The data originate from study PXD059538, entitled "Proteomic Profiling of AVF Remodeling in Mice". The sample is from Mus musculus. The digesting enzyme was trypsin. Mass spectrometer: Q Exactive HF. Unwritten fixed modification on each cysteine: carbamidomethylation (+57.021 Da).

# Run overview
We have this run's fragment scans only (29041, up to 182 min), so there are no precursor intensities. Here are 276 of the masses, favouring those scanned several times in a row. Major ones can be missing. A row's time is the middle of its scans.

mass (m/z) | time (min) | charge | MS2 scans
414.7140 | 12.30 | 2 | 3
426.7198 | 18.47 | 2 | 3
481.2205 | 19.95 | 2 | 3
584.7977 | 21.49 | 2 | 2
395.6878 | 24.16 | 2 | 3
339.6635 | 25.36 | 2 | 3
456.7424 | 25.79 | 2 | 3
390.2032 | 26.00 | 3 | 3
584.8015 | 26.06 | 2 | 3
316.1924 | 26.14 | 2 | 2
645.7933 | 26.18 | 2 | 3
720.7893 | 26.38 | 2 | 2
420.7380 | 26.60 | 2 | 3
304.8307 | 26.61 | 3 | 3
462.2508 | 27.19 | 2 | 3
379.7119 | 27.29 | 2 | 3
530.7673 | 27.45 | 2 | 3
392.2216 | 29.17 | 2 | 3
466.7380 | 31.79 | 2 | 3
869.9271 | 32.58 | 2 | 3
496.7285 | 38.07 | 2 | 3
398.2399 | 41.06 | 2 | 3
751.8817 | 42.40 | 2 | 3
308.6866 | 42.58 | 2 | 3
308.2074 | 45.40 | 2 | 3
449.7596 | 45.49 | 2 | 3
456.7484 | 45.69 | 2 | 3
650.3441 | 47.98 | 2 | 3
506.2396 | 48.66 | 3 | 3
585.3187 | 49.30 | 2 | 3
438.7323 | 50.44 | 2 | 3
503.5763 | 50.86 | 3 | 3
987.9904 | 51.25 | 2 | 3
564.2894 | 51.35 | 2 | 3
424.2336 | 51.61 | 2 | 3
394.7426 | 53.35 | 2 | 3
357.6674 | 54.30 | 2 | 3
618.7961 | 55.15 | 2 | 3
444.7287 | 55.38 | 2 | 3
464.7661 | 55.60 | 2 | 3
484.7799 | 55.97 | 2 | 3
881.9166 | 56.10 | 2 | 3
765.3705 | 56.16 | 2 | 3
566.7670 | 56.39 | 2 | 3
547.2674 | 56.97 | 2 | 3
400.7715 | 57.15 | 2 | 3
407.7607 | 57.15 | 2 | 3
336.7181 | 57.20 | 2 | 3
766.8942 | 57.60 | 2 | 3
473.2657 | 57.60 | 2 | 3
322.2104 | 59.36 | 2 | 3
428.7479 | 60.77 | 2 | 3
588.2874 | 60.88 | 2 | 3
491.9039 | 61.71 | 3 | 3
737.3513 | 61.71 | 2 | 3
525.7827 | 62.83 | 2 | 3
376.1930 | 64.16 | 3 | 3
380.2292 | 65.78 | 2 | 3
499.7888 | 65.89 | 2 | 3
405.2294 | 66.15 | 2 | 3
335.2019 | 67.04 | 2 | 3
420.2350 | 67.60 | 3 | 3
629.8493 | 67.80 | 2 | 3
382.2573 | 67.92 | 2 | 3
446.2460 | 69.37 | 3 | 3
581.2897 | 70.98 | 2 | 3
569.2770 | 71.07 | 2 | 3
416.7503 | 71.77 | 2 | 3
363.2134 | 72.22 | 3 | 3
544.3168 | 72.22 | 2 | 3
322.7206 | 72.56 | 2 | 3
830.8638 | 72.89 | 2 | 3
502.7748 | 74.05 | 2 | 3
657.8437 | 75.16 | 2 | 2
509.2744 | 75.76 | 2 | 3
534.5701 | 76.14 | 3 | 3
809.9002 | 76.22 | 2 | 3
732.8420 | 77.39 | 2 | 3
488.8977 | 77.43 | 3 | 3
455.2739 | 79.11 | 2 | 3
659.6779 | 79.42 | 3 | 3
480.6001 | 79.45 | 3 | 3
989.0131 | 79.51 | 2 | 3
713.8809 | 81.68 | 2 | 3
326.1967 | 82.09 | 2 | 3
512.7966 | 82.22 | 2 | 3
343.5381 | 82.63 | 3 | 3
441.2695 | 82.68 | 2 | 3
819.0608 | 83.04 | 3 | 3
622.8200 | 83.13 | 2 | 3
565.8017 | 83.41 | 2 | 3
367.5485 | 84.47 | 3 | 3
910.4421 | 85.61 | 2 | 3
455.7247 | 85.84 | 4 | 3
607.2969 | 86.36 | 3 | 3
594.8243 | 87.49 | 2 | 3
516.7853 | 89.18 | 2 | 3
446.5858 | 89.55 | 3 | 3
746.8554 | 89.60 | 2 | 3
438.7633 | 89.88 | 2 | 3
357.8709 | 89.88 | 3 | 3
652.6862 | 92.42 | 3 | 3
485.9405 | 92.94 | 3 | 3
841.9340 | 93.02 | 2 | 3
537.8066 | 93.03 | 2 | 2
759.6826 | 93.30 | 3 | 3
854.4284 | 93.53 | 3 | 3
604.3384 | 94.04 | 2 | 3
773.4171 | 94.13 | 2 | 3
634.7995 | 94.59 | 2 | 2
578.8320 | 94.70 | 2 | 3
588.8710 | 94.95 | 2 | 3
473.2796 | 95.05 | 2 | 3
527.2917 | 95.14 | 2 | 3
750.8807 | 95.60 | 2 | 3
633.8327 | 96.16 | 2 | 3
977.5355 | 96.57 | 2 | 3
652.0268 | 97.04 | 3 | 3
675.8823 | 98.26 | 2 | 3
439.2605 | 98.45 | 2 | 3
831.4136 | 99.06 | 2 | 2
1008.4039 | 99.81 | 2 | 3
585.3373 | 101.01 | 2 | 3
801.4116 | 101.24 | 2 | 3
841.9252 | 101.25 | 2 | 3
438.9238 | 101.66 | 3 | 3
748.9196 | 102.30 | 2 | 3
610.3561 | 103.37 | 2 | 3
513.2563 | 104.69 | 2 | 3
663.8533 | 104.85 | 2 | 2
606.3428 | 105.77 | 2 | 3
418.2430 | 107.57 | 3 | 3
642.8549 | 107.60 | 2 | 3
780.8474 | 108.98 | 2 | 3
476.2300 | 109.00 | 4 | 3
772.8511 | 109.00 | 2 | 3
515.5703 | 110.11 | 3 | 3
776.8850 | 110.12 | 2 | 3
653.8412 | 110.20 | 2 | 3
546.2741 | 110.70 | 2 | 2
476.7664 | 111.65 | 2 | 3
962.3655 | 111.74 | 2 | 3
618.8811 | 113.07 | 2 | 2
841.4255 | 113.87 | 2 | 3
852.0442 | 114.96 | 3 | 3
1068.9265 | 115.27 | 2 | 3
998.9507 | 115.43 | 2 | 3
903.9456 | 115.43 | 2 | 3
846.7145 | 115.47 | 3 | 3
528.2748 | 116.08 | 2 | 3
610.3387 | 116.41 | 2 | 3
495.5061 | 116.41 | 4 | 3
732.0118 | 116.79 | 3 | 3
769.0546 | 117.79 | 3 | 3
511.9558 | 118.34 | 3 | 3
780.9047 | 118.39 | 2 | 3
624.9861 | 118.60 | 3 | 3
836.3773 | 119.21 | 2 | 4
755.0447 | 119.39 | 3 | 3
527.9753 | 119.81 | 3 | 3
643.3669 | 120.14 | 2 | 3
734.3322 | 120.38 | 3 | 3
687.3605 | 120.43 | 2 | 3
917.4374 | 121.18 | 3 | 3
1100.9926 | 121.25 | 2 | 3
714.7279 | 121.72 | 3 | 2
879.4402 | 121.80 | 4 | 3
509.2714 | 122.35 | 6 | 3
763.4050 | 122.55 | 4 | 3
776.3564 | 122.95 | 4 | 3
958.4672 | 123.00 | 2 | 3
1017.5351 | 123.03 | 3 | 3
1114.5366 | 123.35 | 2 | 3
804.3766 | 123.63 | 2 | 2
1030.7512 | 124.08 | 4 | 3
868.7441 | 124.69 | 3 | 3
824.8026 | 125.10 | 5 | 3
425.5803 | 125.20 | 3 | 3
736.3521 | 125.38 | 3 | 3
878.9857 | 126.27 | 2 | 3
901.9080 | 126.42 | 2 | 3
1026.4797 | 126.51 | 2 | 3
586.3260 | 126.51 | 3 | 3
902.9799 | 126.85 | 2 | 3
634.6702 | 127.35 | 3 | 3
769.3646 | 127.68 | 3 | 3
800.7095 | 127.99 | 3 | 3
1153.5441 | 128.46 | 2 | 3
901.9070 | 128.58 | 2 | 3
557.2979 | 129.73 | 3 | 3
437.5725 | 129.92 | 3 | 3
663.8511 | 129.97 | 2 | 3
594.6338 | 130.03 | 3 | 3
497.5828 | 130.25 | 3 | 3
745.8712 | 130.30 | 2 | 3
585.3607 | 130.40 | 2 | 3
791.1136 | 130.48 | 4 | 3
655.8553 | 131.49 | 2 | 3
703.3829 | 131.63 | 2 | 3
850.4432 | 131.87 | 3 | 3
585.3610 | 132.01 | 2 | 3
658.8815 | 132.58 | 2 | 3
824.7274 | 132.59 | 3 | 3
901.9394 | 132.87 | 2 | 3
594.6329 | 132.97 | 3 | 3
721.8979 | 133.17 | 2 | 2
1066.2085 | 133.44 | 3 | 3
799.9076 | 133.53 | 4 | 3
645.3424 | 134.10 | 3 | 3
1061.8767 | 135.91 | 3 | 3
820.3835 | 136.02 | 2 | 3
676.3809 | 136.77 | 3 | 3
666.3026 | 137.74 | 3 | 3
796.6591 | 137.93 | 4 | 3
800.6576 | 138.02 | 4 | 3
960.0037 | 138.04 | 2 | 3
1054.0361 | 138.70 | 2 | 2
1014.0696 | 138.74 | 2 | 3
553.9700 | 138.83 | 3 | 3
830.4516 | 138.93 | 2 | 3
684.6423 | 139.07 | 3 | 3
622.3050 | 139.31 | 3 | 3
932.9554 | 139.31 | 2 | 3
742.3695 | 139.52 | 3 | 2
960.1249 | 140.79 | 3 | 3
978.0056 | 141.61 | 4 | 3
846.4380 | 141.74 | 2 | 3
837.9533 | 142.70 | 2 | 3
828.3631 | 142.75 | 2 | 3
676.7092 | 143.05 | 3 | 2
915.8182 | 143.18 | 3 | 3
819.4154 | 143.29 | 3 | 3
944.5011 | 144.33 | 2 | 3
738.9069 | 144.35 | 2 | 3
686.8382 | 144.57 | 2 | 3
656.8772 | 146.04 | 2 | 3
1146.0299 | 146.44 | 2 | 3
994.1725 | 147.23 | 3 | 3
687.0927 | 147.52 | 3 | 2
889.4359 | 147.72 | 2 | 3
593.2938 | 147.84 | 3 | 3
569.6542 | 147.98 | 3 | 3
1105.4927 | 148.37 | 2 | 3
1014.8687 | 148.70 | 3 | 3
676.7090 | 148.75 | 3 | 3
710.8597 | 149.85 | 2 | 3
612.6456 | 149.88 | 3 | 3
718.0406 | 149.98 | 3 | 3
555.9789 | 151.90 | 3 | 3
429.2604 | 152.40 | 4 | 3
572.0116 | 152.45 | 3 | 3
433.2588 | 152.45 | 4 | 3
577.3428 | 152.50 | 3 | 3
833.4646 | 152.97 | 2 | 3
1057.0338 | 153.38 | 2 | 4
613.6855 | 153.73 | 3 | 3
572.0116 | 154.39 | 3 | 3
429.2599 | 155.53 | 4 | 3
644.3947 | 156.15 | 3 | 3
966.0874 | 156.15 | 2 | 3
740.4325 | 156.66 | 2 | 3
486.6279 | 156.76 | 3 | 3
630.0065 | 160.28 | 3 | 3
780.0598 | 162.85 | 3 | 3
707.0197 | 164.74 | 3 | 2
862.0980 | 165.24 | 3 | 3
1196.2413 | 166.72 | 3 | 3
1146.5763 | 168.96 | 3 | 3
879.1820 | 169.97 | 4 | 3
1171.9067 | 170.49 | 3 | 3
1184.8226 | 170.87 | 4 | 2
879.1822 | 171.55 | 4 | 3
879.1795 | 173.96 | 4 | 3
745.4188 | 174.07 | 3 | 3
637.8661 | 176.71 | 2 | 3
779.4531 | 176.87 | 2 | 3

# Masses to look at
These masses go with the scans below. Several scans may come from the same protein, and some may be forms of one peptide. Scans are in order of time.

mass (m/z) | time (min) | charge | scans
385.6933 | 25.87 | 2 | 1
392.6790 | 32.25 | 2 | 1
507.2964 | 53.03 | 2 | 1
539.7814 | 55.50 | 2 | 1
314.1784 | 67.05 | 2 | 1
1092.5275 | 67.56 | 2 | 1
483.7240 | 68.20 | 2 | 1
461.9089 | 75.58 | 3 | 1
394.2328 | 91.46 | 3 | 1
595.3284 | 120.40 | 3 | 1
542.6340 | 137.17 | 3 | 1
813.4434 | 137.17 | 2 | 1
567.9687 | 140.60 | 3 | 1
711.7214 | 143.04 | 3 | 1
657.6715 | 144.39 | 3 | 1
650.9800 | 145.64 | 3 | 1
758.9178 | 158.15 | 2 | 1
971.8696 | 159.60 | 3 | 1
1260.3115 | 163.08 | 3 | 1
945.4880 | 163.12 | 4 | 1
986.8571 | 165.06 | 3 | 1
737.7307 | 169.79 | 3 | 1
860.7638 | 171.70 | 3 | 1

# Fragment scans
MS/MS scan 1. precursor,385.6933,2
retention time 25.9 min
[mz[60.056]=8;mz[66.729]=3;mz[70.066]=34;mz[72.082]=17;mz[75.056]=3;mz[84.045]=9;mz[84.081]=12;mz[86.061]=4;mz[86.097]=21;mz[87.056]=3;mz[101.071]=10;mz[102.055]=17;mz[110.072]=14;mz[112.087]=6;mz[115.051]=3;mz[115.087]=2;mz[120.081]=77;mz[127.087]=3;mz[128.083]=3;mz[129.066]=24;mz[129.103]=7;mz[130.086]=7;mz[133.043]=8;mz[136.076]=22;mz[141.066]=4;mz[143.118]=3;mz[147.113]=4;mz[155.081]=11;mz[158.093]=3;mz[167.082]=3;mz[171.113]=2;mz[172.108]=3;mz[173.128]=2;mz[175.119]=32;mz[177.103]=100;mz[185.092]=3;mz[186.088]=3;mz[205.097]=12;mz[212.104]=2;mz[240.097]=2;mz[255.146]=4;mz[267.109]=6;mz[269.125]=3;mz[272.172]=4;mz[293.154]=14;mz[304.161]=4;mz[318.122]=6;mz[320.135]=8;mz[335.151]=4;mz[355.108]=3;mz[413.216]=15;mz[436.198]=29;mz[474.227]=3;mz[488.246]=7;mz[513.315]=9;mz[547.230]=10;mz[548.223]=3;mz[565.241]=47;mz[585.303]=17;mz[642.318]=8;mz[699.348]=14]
Matched peaks: 175.12 = y1 +R, 272.17 = y2 +P, 585.30 = y5 +EPS, 293.15 = y5^2+, 642.32 = y6 +G, 186.09 = b2 +QG, 255.15 = y2-NH3, 101.07 = a1, 158.09 = a2, 70.07 = immonium P, 84.05 = immonium E-H2O, 102.06 = immonium E, 112.09 = immonium R-NH3
Plausible peptides:
#1 QGEPSPR (0.70)
#2 QGPESPR (0.10)
#3 anything else (0.20)

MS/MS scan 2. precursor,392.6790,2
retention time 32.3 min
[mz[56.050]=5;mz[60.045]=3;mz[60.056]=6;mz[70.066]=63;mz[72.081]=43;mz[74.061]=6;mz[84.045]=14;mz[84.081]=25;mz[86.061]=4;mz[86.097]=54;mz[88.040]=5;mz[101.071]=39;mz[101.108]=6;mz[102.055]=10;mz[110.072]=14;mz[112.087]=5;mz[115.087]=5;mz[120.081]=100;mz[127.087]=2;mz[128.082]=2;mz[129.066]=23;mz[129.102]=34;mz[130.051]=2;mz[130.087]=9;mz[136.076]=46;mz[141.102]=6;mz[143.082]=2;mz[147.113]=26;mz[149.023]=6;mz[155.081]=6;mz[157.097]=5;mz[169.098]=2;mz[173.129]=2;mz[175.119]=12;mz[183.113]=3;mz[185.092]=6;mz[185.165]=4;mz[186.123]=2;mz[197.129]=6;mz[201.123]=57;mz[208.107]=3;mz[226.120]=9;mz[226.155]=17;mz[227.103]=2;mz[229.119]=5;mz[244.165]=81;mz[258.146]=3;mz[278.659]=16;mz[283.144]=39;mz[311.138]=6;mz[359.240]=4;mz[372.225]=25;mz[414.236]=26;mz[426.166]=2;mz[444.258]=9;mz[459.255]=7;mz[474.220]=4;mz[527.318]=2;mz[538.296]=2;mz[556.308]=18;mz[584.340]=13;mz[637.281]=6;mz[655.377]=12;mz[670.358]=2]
Matched peaks: none made
Plausible peptides: no peptide assigned

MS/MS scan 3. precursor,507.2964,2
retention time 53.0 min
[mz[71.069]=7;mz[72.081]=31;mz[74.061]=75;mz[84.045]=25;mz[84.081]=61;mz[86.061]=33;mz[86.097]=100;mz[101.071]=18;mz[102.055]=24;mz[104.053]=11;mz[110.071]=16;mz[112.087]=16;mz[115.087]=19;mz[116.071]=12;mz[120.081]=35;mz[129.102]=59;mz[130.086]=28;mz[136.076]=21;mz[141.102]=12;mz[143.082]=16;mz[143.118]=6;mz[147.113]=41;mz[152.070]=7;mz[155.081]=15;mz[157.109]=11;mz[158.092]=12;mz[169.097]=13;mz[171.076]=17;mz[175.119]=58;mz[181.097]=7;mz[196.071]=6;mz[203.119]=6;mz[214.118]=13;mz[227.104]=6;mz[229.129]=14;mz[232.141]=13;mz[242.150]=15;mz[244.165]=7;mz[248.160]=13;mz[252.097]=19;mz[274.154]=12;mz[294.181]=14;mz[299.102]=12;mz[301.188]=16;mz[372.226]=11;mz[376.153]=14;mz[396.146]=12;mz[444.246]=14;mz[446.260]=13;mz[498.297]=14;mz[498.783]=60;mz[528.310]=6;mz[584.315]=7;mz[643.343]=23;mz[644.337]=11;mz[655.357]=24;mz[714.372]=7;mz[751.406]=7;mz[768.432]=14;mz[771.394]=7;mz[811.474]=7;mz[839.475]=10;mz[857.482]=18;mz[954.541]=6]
Matched peaks: 175.12 = y1 +R, 372.23 = y7^2+, 857.48 = y8 +N, 584.32 = b5, 655.36 = b6 +A, 768.43 = b7 +L, 839.48 = b8 +A, 157.11 = y1-H2O, 158.09 = y1-NH3, 229.13 = y2-NH3, 751.41 = b7-NH3, 811.47 = a8, 498.30 = p-H2O^2+, 498.78 = p-NH3^2+, 84.05 = immonium E-H2O, 86.10 = immonium L/I, 102.06 = immonium E, 112.09 = immonium R-NH3
Plausible peptides:
#1 RNELAALAR (0.99)

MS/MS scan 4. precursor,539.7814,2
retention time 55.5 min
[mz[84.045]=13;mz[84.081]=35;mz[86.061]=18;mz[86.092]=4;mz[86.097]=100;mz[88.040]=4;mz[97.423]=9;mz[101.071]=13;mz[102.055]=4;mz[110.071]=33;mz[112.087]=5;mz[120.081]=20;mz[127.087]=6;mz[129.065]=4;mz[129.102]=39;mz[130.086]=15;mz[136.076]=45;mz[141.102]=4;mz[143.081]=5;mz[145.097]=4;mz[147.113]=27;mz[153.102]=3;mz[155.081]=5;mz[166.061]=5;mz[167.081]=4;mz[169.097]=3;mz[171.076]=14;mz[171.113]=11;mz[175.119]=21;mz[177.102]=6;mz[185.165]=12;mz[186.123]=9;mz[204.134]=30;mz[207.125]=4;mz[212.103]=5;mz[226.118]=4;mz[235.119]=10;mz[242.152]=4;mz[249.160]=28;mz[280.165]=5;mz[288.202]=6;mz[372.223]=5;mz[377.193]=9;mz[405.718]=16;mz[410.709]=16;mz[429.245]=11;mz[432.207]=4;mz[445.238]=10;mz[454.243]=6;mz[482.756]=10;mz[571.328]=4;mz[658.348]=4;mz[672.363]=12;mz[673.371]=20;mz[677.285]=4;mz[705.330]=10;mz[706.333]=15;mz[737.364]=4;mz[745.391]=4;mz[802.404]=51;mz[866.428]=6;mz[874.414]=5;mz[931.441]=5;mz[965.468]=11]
Matched peaks: 175.12 = y1 +R, 288.20 = y2 +L, 571.33 = y5 +GPE, 658.35 = y6 +S, 745.39 = y7 +S, 802.40 = y8 +G, 965.47 = y9 +Y, 249.16 = a2, 84.05 = immonium E-H2O, 86.10 = immonium L/I, 102.06 = immonium E, 112.09 = immonium R-NH3, 136.08 = immonium Y
Plausible peptides:
#1 LYGSSGPELR (0.99)

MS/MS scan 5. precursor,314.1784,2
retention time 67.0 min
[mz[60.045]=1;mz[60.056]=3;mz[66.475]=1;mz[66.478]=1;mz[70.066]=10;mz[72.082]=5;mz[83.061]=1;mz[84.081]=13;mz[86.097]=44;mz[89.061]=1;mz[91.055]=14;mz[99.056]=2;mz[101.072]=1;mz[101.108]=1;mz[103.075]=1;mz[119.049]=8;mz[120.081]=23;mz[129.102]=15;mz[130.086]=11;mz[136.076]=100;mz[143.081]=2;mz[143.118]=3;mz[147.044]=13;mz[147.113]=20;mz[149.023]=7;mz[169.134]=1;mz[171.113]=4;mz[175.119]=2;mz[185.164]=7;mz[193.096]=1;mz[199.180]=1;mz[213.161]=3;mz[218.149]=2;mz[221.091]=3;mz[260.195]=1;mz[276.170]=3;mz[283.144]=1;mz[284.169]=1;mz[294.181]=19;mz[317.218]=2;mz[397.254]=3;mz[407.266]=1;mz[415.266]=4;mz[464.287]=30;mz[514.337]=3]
Matched peaks: none made
Plausible peptides: no reliable match

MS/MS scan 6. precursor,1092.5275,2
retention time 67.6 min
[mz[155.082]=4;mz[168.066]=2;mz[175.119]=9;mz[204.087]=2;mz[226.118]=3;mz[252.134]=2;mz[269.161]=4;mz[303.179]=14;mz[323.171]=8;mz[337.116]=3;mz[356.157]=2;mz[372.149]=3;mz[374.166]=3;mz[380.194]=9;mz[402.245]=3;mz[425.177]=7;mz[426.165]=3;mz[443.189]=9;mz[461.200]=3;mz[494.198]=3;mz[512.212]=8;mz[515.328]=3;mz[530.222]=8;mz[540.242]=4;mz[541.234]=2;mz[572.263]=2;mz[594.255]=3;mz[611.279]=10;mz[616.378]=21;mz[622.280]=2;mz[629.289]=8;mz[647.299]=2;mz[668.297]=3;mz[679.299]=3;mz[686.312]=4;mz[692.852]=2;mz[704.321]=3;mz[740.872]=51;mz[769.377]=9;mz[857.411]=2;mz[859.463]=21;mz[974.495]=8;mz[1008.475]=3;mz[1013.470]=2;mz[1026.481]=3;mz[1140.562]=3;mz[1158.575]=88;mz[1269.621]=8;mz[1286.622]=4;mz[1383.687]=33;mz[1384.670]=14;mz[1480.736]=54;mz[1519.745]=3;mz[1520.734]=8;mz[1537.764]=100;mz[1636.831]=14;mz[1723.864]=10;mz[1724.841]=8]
Matched peaks: 175.12 = y1 +R, 303.18 = y2 +Q, 402.25 = y3 +V, 515.33 = y4 +L, 616.38 = y5 +T, 859.46 = y7 +QD, 974.50 = y8 +D, 1158.58 = y10 +PS, 1286.62 = y11 +Q, 1383.69 = y12 +P, 1480.74 = y13 +P, 740.87 = y13^2+, 1537.76 = y14 +G, 769.38 = y14^2+, 1636.83 = y15 +V, 1723.86 = y16 +S, 461.20 = b6, 647.30 = b8 +SV, 704.32 = b9 +G, 1026.48 = b12 +PPQ, 1140.56 = y10-H2O, 1519.75 = y14-H2O, 1520.73 = y14-NH3, 372.15 = b5-H2O, 443.19 = b6-H2O, 530.22 = b7-H2O, 629.29 = b8-H2O, 686.31 = b9-H2O, 1008.48 = b12-H2O, 155.08 = int GP, 226.12 = int PQ, 252.13 = int GPP, 323.17 = int PPQ, 380.19 = int GPPQ, 622.28 = int PPQPSD
Plausible peptides:
#1 SSGTGASVGPPQPSDQDTLVQR (0.99)

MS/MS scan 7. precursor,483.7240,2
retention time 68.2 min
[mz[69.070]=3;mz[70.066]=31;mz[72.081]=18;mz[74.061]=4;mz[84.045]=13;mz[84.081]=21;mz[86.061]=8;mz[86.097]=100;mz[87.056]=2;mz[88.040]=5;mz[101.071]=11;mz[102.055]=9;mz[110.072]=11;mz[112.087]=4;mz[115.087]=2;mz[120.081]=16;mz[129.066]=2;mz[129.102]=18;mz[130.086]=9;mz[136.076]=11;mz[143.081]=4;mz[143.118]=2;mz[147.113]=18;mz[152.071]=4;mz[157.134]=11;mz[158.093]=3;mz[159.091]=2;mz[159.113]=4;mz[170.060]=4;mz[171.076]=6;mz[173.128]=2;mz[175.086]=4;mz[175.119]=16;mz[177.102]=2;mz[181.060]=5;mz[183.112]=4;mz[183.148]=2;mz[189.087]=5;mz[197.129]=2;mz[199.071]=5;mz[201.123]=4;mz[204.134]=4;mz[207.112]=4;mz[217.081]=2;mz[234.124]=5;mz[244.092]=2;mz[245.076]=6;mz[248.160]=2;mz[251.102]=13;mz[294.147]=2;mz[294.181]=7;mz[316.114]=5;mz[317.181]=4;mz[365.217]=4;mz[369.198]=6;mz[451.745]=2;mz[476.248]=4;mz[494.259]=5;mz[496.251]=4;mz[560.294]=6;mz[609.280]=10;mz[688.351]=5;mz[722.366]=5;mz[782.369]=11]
Matched peaks: 147.11 = y1 +K, 294.18 = y2 +F, 365.22 = y3 +A, 494.26 = y4 +E, 609.28 = y5 +D, 722.37 = y6 +L, 245.08 = b2 +ED, 129.10 = y1-H2O, 130.09 = y1-NH3, 476.25 = y4-H2O, 102.06 = a1, 217.08 = a2, 316.11 = int DEA, 84.05 = immonium E-H2O, 84.08 = immonium K-NH3, 86.10 = immonium L/I, 88.04 = immonium D, 120.08 = immonium F
Plausible peptides:
#1 EDLDEAFK (0.99)

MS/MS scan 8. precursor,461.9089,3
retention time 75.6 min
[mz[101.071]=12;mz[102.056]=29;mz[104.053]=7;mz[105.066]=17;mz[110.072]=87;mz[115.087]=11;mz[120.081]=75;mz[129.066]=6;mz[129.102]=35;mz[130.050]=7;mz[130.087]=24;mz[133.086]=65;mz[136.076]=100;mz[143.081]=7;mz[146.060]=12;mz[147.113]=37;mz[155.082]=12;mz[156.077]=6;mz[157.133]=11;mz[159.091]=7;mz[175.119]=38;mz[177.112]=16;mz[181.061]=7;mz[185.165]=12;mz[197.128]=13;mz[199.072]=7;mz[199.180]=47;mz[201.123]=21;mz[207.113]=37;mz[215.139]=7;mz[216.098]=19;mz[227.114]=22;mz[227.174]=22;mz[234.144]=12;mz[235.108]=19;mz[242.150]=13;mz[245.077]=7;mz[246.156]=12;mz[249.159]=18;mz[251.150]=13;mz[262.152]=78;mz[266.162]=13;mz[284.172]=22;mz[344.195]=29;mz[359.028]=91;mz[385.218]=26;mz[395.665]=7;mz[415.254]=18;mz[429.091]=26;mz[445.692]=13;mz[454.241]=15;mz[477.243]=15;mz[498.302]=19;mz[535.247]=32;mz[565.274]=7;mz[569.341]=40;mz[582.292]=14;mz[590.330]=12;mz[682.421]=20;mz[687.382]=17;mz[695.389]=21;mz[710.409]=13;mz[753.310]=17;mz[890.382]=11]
Matched peaks: 147.11 = y1 +K, 284.17 = y2 +H, 385.22 = y3 +T, 498.30 = y4 +L, 569.34 = y5 +A, 682.42 = y6 +I, 216.10 = b2 +SQ, 129.10 = y1-H2O, 130.09 = y1-NH3, 266.16 = y2-H2O, 199.07 = b2-NH3, 101.07 = immonium Q, 102.06 = immonium E, 110.07 = immonium H
Plausible peptides:
#1 SQEDLEIALTHK (0.99)

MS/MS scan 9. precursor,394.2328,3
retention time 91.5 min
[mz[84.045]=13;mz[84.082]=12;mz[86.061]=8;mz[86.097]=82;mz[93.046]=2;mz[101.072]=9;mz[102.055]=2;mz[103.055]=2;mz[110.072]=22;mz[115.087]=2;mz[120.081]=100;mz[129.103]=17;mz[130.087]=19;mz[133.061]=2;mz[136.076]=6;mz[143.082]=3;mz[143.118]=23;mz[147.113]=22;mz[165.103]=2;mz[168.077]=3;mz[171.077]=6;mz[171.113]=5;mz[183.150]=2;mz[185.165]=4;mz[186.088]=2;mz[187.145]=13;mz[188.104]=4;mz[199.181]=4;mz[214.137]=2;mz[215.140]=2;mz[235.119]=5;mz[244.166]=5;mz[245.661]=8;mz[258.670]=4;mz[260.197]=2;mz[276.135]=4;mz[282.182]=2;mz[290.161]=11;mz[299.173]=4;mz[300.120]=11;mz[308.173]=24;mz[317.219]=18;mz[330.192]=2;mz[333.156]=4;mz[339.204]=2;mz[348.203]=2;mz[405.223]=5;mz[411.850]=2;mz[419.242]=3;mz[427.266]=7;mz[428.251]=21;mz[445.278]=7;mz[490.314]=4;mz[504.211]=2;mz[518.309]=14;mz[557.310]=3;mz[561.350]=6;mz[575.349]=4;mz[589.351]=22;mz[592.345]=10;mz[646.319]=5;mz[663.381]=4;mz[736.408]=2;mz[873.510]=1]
Matched peaks: 147.11 = y1 +K, 260.20 = y2 +L, 317.22 = y3 +G, 445.28 = y4 +Q, 592.35 = y5 +F, 663.38 = y6 +A, 873.51 = y8 +PL, 171.11 = b2 +GI, 308.17 = b3 +H, 405.22 = b4 +P, 518.31 = b5 +L, 589.35 = b6 +A, 736.41 = b7 +F, 129.10 = y1-H2O, 130.09 = y1-NH3, 427.27 = y4-H2O, 428.25 = y4-NH3, 290.16 = b3-H2O, 143.12 = a2, 490.31 = a5, 561.35 = a6, 186.09 = int QG, 235.12 = int HP, 276.14 = int FQ, 282.18 = int PLA, 299.17 = int QGL, 333.16 = int FQG, 348.20 = int IHP, 419.24 = int HPLA, 557.31 = int PLAFQ, 84.05 = immonium Q-NH3, 84.08 = immonium K-NH3, 86.10 = immonium L/I, 101.07 = immonium Q, 110.07 = immonium H, 120.08 = immonium F
Plausible peptides:
#1 GIHPLAFQGLK (0.99)

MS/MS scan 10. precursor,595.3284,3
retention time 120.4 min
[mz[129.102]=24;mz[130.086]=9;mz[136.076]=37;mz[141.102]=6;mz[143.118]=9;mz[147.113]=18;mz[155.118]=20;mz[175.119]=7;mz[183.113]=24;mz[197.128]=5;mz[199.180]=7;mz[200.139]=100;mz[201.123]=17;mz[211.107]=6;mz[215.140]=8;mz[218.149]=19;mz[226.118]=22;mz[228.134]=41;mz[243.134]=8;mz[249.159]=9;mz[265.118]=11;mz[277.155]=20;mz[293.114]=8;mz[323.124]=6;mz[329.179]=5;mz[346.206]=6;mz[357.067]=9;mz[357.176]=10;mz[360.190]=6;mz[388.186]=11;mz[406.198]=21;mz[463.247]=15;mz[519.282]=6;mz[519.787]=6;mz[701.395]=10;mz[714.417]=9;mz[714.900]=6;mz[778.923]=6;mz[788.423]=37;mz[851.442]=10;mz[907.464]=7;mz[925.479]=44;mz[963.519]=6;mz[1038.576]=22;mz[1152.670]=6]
Matched peaks: 147.11 = y1 +K, 218.15 = y2 +A, 346.21 = y3 +Q, 701.40 = y6 +NQL, 788.42 = y7 +S, 925.48 = y8 +H, 463.25 = y8^2+, 1038.58 = y9 +L, 519.79 = y9^2+, 714.42 = y12^2+ +YLL, 778.92 = y13^2+ +E, 228.13 = b2 +NL, 357.18 = b3 +E, 129.10 = y1-H2O, 130.09 = y1-NH3, 201.12 = y2-NH3, 907.46 = y8-H2O, 211.11 = b2-NH3, 200.14 = a2, 329.18 = a3, 215.14 = int LE-CO, 243.13 = int LE, 249.16 = int YL-CO, 265.12 = int EY-CO, 277.16 = int YL, 293.11 = int EY, 388.19 = int LEY-H2O, 406.20 = int LEY, 519.28 = int LEYL, 136.08 = immonium Y
Plausible peptides:
#1 NLEYLLLHSNQLQAK (0.99)

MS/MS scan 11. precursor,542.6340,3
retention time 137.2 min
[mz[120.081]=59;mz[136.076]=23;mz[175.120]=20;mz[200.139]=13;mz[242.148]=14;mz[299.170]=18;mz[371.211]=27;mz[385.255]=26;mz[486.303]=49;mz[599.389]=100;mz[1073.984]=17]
Matched peaks: 175.12 = y1 +R, 385.26 = y3 +PI, 486.30 = y4 +T, 599.39 = y5 +L, 299.17 = b3 +NAI, 242.15 = int IQ
Plausible peptides:
#1 NAIQSVEADVLTPIR (0.90)

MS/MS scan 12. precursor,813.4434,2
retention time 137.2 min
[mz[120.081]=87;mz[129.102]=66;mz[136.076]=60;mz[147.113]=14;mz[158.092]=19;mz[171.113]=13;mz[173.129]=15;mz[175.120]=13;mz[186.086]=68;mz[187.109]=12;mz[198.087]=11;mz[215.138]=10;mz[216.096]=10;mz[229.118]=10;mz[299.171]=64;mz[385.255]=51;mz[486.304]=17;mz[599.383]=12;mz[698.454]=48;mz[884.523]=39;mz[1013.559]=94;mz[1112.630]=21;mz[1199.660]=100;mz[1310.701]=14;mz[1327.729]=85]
Same neutral mass as scan 11, in a different charge state and at about the same time. Shared peaks include that scan's b3, y1, y3, y4 and y5.
Matched peaks: 175.12 = y1 +R, 385.26 = y3 +PI, 486.30 = y4 +T, 599.38 = y5 +L, 698.45 = y6 +V, 884.52 = y8 +AD, 1013.56 = y9 +E, 1112.63 = y10 +V, 1199.66 = y11 +S, 1327.73 = y12 +Q, 186.09 = b2 +NA, 299.17 = b3 +I, 1310.70 = y12-NH3, 158.09 = a2, 187.11 = int SV, 198.09 = int QS-H2O, 215.14 = int LT, 216.10 = int QS, 229.12 = int VE
Plausible peptides:
#1 NAIQSVEADVLTPIR (0.99)

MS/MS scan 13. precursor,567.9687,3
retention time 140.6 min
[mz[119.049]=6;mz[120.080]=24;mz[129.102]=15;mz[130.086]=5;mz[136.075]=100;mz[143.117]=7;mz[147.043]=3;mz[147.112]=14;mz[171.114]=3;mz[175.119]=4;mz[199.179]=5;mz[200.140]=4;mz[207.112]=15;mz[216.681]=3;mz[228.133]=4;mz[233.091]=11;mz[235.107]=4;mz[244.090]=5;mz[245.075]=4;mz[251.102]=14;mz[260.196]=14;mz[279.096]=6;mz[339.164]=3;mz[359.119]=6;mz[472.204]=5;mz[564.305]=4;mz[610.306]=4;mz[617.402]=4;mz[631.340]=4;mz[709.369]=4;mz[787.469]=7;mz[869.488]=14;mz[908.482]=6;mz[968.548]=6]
Matched peaks: 147.11 = y1 +K, 260.20 = y2 +L, 617.40 = y5 +IML, 869.49 = y7 +HD, 968.55 = y8 +V, 279.10 = b2 +YD, 129.10 = y1-H2O, 130.09 = y1-NH3, 251.10 = a2, 200.14 = int NL-CO, 228.13 = int NL, 244.09 = int EN, 245.08 = int DE, 359.12 = int DEN, 472.20 = int DENL, 136.08 = immonium Y
Plausible peptides:
#1 YDENLVVHDIMLLK (0.90)

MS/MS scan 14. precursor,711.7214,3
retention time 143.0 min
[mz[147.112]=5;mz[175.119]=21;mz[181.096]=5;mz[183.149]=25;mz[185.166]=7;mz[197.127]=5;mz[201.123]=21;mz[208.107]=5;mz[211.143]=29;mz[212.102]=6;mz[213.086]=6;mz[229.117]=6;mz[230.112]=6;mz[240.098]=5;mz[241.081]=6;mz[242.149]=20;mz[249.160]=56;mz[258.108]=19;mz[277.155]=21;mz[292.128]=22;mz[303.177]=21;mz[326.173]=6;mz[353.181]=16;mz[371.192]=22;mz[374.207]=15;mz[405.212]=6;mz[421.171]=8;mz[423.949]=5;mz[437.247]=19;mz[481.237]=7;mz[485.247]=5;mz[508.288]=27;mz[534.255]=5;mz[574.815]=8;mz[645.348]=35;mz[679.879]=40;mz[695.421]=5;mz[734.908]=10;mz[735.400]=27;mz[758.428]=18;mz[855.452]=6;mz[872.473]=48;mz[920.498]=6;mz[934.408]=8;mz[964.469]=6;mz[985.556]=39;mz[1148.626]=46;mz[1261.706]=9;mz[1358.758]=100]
Matched peaks: 175.12 = y1 +R, 437.25 = y3 +YV, 508.29 = y4 +A, 645.35 = y5 +H, 758.43 = y6 +L, 872.47 = y7 +N, 985.56 = y8 +L, 1148.63 = y9 +Y, 574.82 = y9^2+, 1358.76 = y11 +PL, 679.88 = y11^2+, 277.16 = b2 +LY, 405.21 = b3 +Q, 534.26 = b4 +E, 855.45 = y7-NH3, 735.40 = y12-NH3^2+, 920.50 = y15-NH3^2+, 249.16 = a2, 183.15 = int PL-CO, 211.14 = int PL, 230.11 = int QE-CO, 240.10 = int QE-H2O, 242.15 = int LQ, 258.11 = int QE, 292.13 = int YQ, 353.18 = int QEL-H2O, 371.19 = int QEL, 374.21 = int PLY, 421.17 = int YQE, 485.25 = int LHAY
Plausible peptides:
#1 LYQELQPLYLNLHAYVR (0.99)

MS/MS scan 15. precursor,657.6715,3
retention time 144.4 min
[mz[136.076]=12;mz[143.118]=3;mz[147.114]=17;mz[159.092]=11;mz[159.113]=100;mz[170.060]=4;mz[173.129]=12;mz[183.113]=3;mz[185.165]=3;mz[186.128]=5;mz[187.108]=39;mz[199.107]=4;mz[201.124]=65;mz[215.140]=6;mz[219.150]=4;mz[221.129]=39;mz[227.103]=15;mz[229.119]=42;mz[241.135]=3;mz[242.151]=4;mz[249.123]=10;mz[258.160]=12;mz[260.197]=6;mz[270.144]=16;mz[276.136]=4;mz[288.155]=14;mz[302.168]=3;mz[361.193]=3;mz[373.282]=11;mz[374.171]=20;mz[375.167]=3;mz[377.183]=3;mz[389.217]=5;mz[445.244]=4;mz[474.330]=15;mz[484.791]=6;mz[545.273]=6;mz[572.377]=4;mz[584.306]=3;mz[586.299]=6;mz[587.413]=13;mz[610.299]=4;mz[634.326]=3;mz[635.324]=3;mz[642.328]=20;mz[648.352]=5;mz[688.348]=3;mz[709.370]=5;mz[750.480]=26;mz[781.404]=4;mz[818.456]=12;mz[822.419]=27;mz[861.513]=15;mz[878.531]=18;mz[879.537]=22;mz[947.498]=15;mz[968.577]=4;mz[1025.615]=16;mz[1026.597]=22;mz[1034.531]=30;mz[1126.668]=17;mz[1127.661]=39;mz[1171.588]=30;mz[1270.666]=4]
Matched peaks: 648.35 = y5, 818.46 = y7 +GL, 947.50 = y8 +E, 1034.53 = y9 +S, 1171.59 = y10 +H, 586.30 = y10^2+, 1270.67 = y11 +V, 709.37 = y12^2+ +F, 822.42 = y14^2+ +PE, 229.12 = b2 +DL, 201.12 = a2, 374.17 = int PEF, 610.30 = int PEFVH
Plausible peptides:
#1 DLVPEFVHSEGLSCLIR (0.99)

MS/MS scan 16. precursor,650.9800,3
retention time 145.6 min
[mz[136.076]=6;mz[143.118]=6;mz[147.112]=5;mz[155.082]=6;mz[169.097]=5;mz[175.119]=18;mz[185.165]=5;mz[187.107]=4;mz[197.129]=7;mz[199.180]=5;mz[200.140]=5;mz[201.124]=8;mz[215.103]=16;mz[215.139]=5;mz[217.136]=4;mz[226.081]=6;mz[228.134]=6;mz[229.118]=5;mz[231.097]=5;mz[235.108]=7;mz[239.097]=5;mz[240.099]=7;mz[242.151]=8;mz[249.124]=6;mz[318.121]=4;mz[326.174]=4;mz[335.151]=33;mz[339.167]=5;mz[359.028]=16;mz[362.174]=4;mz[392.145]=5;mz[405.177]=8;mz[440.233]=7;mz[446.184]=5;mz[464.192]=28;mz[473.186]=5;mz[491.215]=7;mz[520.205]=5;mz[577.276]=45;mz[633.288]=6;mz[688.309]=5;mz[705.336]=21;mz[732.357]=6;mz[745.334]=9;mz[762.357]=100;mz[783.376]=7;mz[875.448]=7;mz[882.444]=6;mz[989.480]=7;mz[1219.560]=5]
Matched peaks: 175.12 = y1 +R, 335.15 = y2 +C, 464.19 = y3 +E, 577.28 = y4 +L, 705.34 = y5 +Q, 762.36 = y6 +G, 875.45 = y7 +L, 989.48 = y8 +N, 215.10 = b2 +VD, 362.17 = b3 +F, 491.22 = b4 +E, 732.36 = b6 +QL, 318.12 = y2-NH3, 446.18 = y3-H2O, 688.31 = y5-NH3, 745.33 = y6-NH3, 187.11 = a2, 197.13 = int LT-H2O, 200.14 = int NL-CO, 215.14 = int LT, 228.13 = int NL, 231.10 = int TE, 242.15 = int QL, 392.15 = int DFE, 405.18 = int FEQ, 520.21 = int DFEQ
Plausible peptides:
#1 VDFEQLTENLGQLECR (0.99)

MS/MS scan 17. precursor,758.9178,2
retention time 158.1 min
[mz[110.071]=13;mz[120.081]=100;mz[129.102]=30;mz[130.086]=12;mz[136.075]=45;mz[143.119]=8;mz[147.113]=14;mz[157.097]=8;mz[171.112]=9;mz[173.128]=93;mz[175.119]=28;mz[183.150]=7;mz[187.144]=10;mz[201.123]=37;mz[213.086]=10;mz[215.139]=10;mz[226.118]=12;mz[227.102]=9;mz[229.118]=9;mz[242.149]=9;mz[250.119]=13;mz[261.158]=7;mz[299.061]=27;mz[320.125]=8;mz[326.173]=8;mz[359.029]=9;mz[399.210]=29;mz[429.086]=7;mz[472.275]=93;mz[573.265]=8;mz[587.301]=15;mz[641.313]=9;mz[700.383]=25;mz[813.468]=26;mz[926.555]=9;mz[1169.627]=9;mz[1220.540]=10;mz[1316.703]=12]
Matched peaks: 147.11 = y1 +K, 472.28 = y4 +PLD, 587.30 = y5 +D, 700.38 = y6 +I, 813.47 = y7 +L, 926.56 = y8 +L, 1169.63 = y11 +GDA, 1316.70 = y12 +F, 201.12 = b2 +SI, 129.10 = y1-H2O, 130.09 = y1-NH3, 573.27 = b6-H2O, 173.13 = a2, 213.09 = int DP, 229.12 = int ID, 261.16 = int IF, 320.13 = int FGD, 120.08 = immonium F
Plausible peptides:
#1 SIFGDALLIDPLDK (0.99)

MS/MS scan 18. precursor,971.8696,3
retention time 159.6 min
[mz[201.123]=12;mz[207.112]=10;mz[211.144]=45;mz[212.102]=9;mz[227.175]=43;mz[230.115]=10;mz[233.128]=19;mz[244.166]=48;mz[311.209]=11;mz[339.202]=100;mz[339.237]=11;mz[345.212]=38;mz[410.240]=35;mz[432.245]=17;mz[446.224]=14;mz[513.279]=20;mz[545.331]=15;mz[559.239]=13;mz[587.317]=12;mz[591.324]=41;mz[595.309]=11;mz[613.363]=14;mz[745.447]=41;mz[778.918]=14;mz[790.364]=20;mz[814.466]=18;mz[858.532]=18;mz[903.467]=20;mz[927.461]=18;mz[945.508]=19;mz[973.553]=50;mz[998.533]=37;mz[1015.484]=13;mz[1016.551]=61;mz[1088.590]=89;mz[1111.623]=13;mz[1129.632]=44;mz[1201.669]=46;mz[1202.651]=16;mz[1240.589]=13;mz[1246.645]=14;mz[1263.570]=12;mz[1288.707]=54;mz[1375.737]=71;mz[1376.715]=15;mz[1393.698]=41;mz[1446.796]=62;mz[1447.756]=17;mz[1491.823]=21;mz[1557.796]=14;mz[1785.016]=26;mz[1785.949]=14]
Matched peaks: 244.17 = y2 +PK, 345.21 = y3 +T, 432.25 = y4 +S, 545.33 = y5 +L, 745.45 = y7 +SL, 858.53 = y8 +I, 973.55 = y9 +D, 1088.59 = y10 +D, 1201.67 = y11 +L, 1288.71 = y12 +S, 1375.74 = y13 +S, 227.18 = b2 +IL, 814.47 = b8, 945.51 = b9 +M, 1016.55 = b10 +A, 1129.63 = b11 +I, 1557.80 = y15-NH3, 778.92 = y15-H2O^2+, 998.53 = b10-H2O, 1111.62 = b11-H2O, 201.12 = int LS, 211.14 = int IP, 212.10 = int QT-H2O, 230.12 = int QT, 339.20 = int PLQ, 410.24 = int PLQA
Plausible peptides:
#1 ILLSQTTGMAIPLQASSLDDISLLSTPK (0.99)

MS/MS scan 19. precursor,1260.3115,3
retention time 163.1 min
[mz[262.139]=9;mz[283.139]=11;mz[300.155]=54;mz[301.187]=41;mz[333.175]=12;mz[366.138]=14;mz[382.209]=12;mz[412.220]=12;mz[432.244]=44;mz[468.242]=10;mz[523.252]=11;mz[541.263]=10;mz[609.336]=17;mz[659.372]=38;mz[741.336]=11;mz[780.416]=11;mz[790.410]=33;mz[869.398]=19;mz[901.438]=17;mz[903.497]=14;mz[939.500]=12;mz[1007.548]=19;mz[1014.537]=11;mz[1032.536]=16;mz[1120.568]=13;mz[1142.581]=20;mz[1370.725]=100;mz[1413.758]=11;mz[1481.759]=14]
Matched peaks: 262.14 = y2 +DK, 333.18 = y3 +A, 432.24 = y4 +V, 659.37 = y7 +GAV, 790.41 = y8 +M, 903.50 = y9 +I, 1032.54 = y10 +E, 1370.73 = y13 +PLQ, 300.16 = b3 +AID, 780.42 = b8, 1007.55 = b10 +QV, 1142.58 = y11-H2O, 1481.76 = y14-NH3, 283.14 = int PGQ, 382.21 = int VPGQ, 412.22 = int PSNL, 468.24 = int ELQP, 541.26 = int PSNLE, 609.34 = int PGQVQV
Plausible peptides:
#1 AIDVPGQVQVYELQPSNLEAEQPLQEIMGAVVADK (0.90)

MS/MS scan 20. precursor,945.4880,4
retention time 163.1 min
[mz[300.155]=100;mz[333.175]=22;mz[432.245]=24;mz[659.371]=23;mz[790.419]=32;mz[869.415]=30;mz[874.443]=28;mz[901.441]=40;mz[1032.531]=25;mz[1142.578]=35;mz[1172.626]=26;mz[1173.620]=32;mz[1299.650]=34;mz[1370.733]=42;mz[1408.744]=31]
Same neutral mass as scan 19, at another charge and at about the same time. Recurring here: that scan's b3, y3, y4, y7, y8, y10 and y13.
Matched peaks: 333.18 = y3 +ADK, 432.25 = y4 +V, 659.37 = y7 +GAV, 790.42 = y8 +M, 1032.53 = y10 +EI, 1370.73 = y13 +PLQ, 300.16 = b3 +AID, 1299.65 = b12, 1142.58 = y11-H2O
Plausible peptides:
#1 AIDVPGQVQVYELQPSNLEAEQPLQEIMGAVVADK (0.60)
#2 anything else (0.40)

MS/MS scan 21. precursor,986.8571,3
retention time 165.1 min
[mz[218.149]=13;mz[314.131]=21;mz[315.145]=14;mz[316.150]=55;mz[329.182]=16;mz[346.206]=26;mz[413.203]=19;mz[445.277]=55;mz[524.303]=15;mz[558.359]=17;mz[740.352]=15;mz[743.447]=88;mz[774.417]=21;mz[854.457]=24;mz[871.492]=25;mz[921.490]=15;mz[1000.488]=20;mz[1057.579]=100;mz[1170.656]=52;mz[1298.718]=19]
Matched peaks: 218.15 = y2 +AK, 346.21 = y3 +Q, 445.28 = y4 +V, 558.36 = y5 +I, 743.45 = y7 +GQ, 871.49 = y8 +Q, 1057.58 = y9 +W, 1170.66 = y10 +L, 1298.72 = y11 +Q, 316.15 = b3 +TVD, 329.18 = y3-NH3, 854.46 = y8-NH3, 524.30 = b5-H2O, 314.13 = int PSE, 315.15 = int WQ, 413.20 = int PSEV
Plausible peptides:
#1 TVDLLCSIFPSEVAQQLWQGQIVQAK (0.90)

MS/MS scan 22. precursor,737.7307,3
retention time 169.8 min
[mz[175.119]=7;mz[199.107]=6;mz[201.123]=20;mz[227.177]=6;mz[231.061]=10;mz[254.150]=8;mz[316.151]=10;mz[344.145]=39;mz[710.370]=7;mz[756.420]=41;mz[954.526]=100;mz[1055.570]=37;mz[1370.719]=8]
Matched peaks: 175.12 = y1 +R, 756.42 = y6, 954.53 = y8 +PT, 1055.57 = y9 +T, 1370.72 = y12 +SEV, 231.06 = b2 +DD, 344.15 = b3 +L, 710.37 = b7-H2O, 316.15 = a3, 199.11 = int TP, 201.12 = int SI, 227.18 = int LI
Plausible peptides:
#1 DDLIASILSEVTPTPLEELR (0.90)

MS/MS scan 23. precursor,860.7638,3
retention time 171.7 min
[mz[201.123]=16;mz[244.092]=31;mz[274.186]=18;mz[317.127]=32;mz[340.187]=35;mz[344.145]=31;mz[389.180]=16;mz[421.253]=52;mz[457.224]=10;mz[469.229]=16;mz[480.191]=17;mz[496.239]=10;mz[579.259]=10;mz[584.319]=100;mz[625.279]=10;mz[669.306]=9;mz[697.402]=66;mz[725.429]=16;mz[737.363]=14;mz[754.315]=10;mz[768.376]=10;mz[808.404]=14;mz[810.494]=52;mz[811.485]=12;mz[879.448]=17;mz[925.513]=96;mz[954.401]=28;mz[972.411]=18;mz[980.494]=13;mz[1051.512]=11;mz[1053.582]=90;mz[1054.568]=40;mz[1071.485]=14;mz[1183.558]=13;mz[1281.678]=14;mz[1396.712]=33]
Matched peaks: 274.19 = y2 +VR, 421.25 = y3 +F, 584.32 = y4 +Y, 697.40 = y5 +I, 810.49 = y6 +L, 925.51 = y7 +D, 1053.58 = y8 +Q, 1281.68 = y10 +DI, 1396.71 = y11 +D, 972.41 = b9, 1071.49 = b10 +V, 496.24 = b5-H2O, 625.28 = b6-H2O, 754.32 = b7-H2O, 954.40 = b9-H2O, 244.09 = int QD, 340.19 = int PLE, 344.15 = int LDD, 469.23 = int PLEE, 669.31 = int PLEEAE
Plausible peptides:
#1 ESSPLEEAEVLDDIQDLIYFVR (0.99)

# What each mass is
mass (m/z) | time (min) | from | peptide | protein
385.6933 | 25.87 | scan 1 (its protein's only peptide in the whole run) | QGEPSPR (uncertain) | Slx4, if the peptide is right (rests on one peptide)
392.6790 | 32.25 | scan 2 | not assigned | -
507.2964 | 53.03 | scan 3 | RNELAALAR | Podn
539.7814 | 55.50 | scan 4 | LYGSSGPELR | Fhod1
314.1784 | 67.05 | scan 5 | not assigned | -
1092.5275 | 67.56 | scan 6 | SSGTGASVGPPQPSDQDTLVQR | Pdlim5
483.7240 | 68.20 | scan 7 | EDLDEAFK | Tns1
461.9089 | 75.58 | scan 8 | SQEDLEIALTHK | Mia3
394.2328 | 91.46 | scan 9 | GIHPLAFQGLK | Podn
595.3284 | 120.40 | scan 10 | NLEYLLLHSNQLQAK | Podn
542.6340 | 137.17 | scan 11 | NAIQSVEADVLTPIR | Podn
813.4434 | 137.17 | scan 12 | NAIQSVEADVLTPIR | Podn
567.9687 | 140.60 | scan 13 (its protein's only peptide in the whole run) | YDENLVVHDIMLLK | Cma1 (rests on one peptide)
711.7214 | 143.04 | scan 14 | LYQELQPLYLNLHAYVR | Ace
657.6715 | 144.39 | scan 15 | DLVPEFVHSEGLSCLIR | Fhod1
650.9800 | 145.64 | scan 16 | VDFEQLTENLGQLECR | Fhod1
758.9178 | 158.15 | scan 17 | SIFGDALLIDPLDK | Plcb3
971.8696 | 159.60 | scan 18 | ILLSQTTGMAIPLQASSLDDISLLSTPK | Tpr
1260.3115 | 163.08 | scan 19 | AIDVPGQVQVYELQPSNLEAEQPLQEIMGAVVADK | Bag3
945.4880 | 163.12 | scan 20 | AIDVPGQVQVYELQPSNLEAEQPLQEIMGAVVADK (uncertain) | Bag3, if the peptide is right
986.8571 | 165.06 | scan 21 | TVDLLCSIFPSEVAQQLWQGQIVQAK | Gucy1a1
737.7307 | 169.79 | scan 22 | DDLIASILSEVTPTPLEELR | Plcb3
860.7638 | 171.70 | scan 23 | ESSPLEEAEVLDDIQDLIYFVR | Mia3

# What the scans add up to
- Scans 3, 9, 10, 11 and 12: 4 peptides of Podocan (Podn, Q7TQ62). These scans cover residues 320-360 and 461-469 of its 611 residues.
- Scans 4, 15 and 16: 3 peptides of FH1/FH2 domain-containing protein 1 (Fhod1, Q6P9Q4). These scans cover residues 127-136, 151-167 and 922-937 of its 1197 residues.
- Scans 8 and 23: 2 peptides of Transport and Golgi organization protein 1 homolog (Mia3, Q8BI84). These scans cover residues 989-1010 and 1414-1425 of its 1930 residues.
- Scans 17 and 22: 2 peptides of 1-phosphatidylinositol 4,5-bisphosphate phosphodiesterase beta-3 (Plcb3, P51432). These scans cover residues 431-444 and 940-959 of its 1234 residues.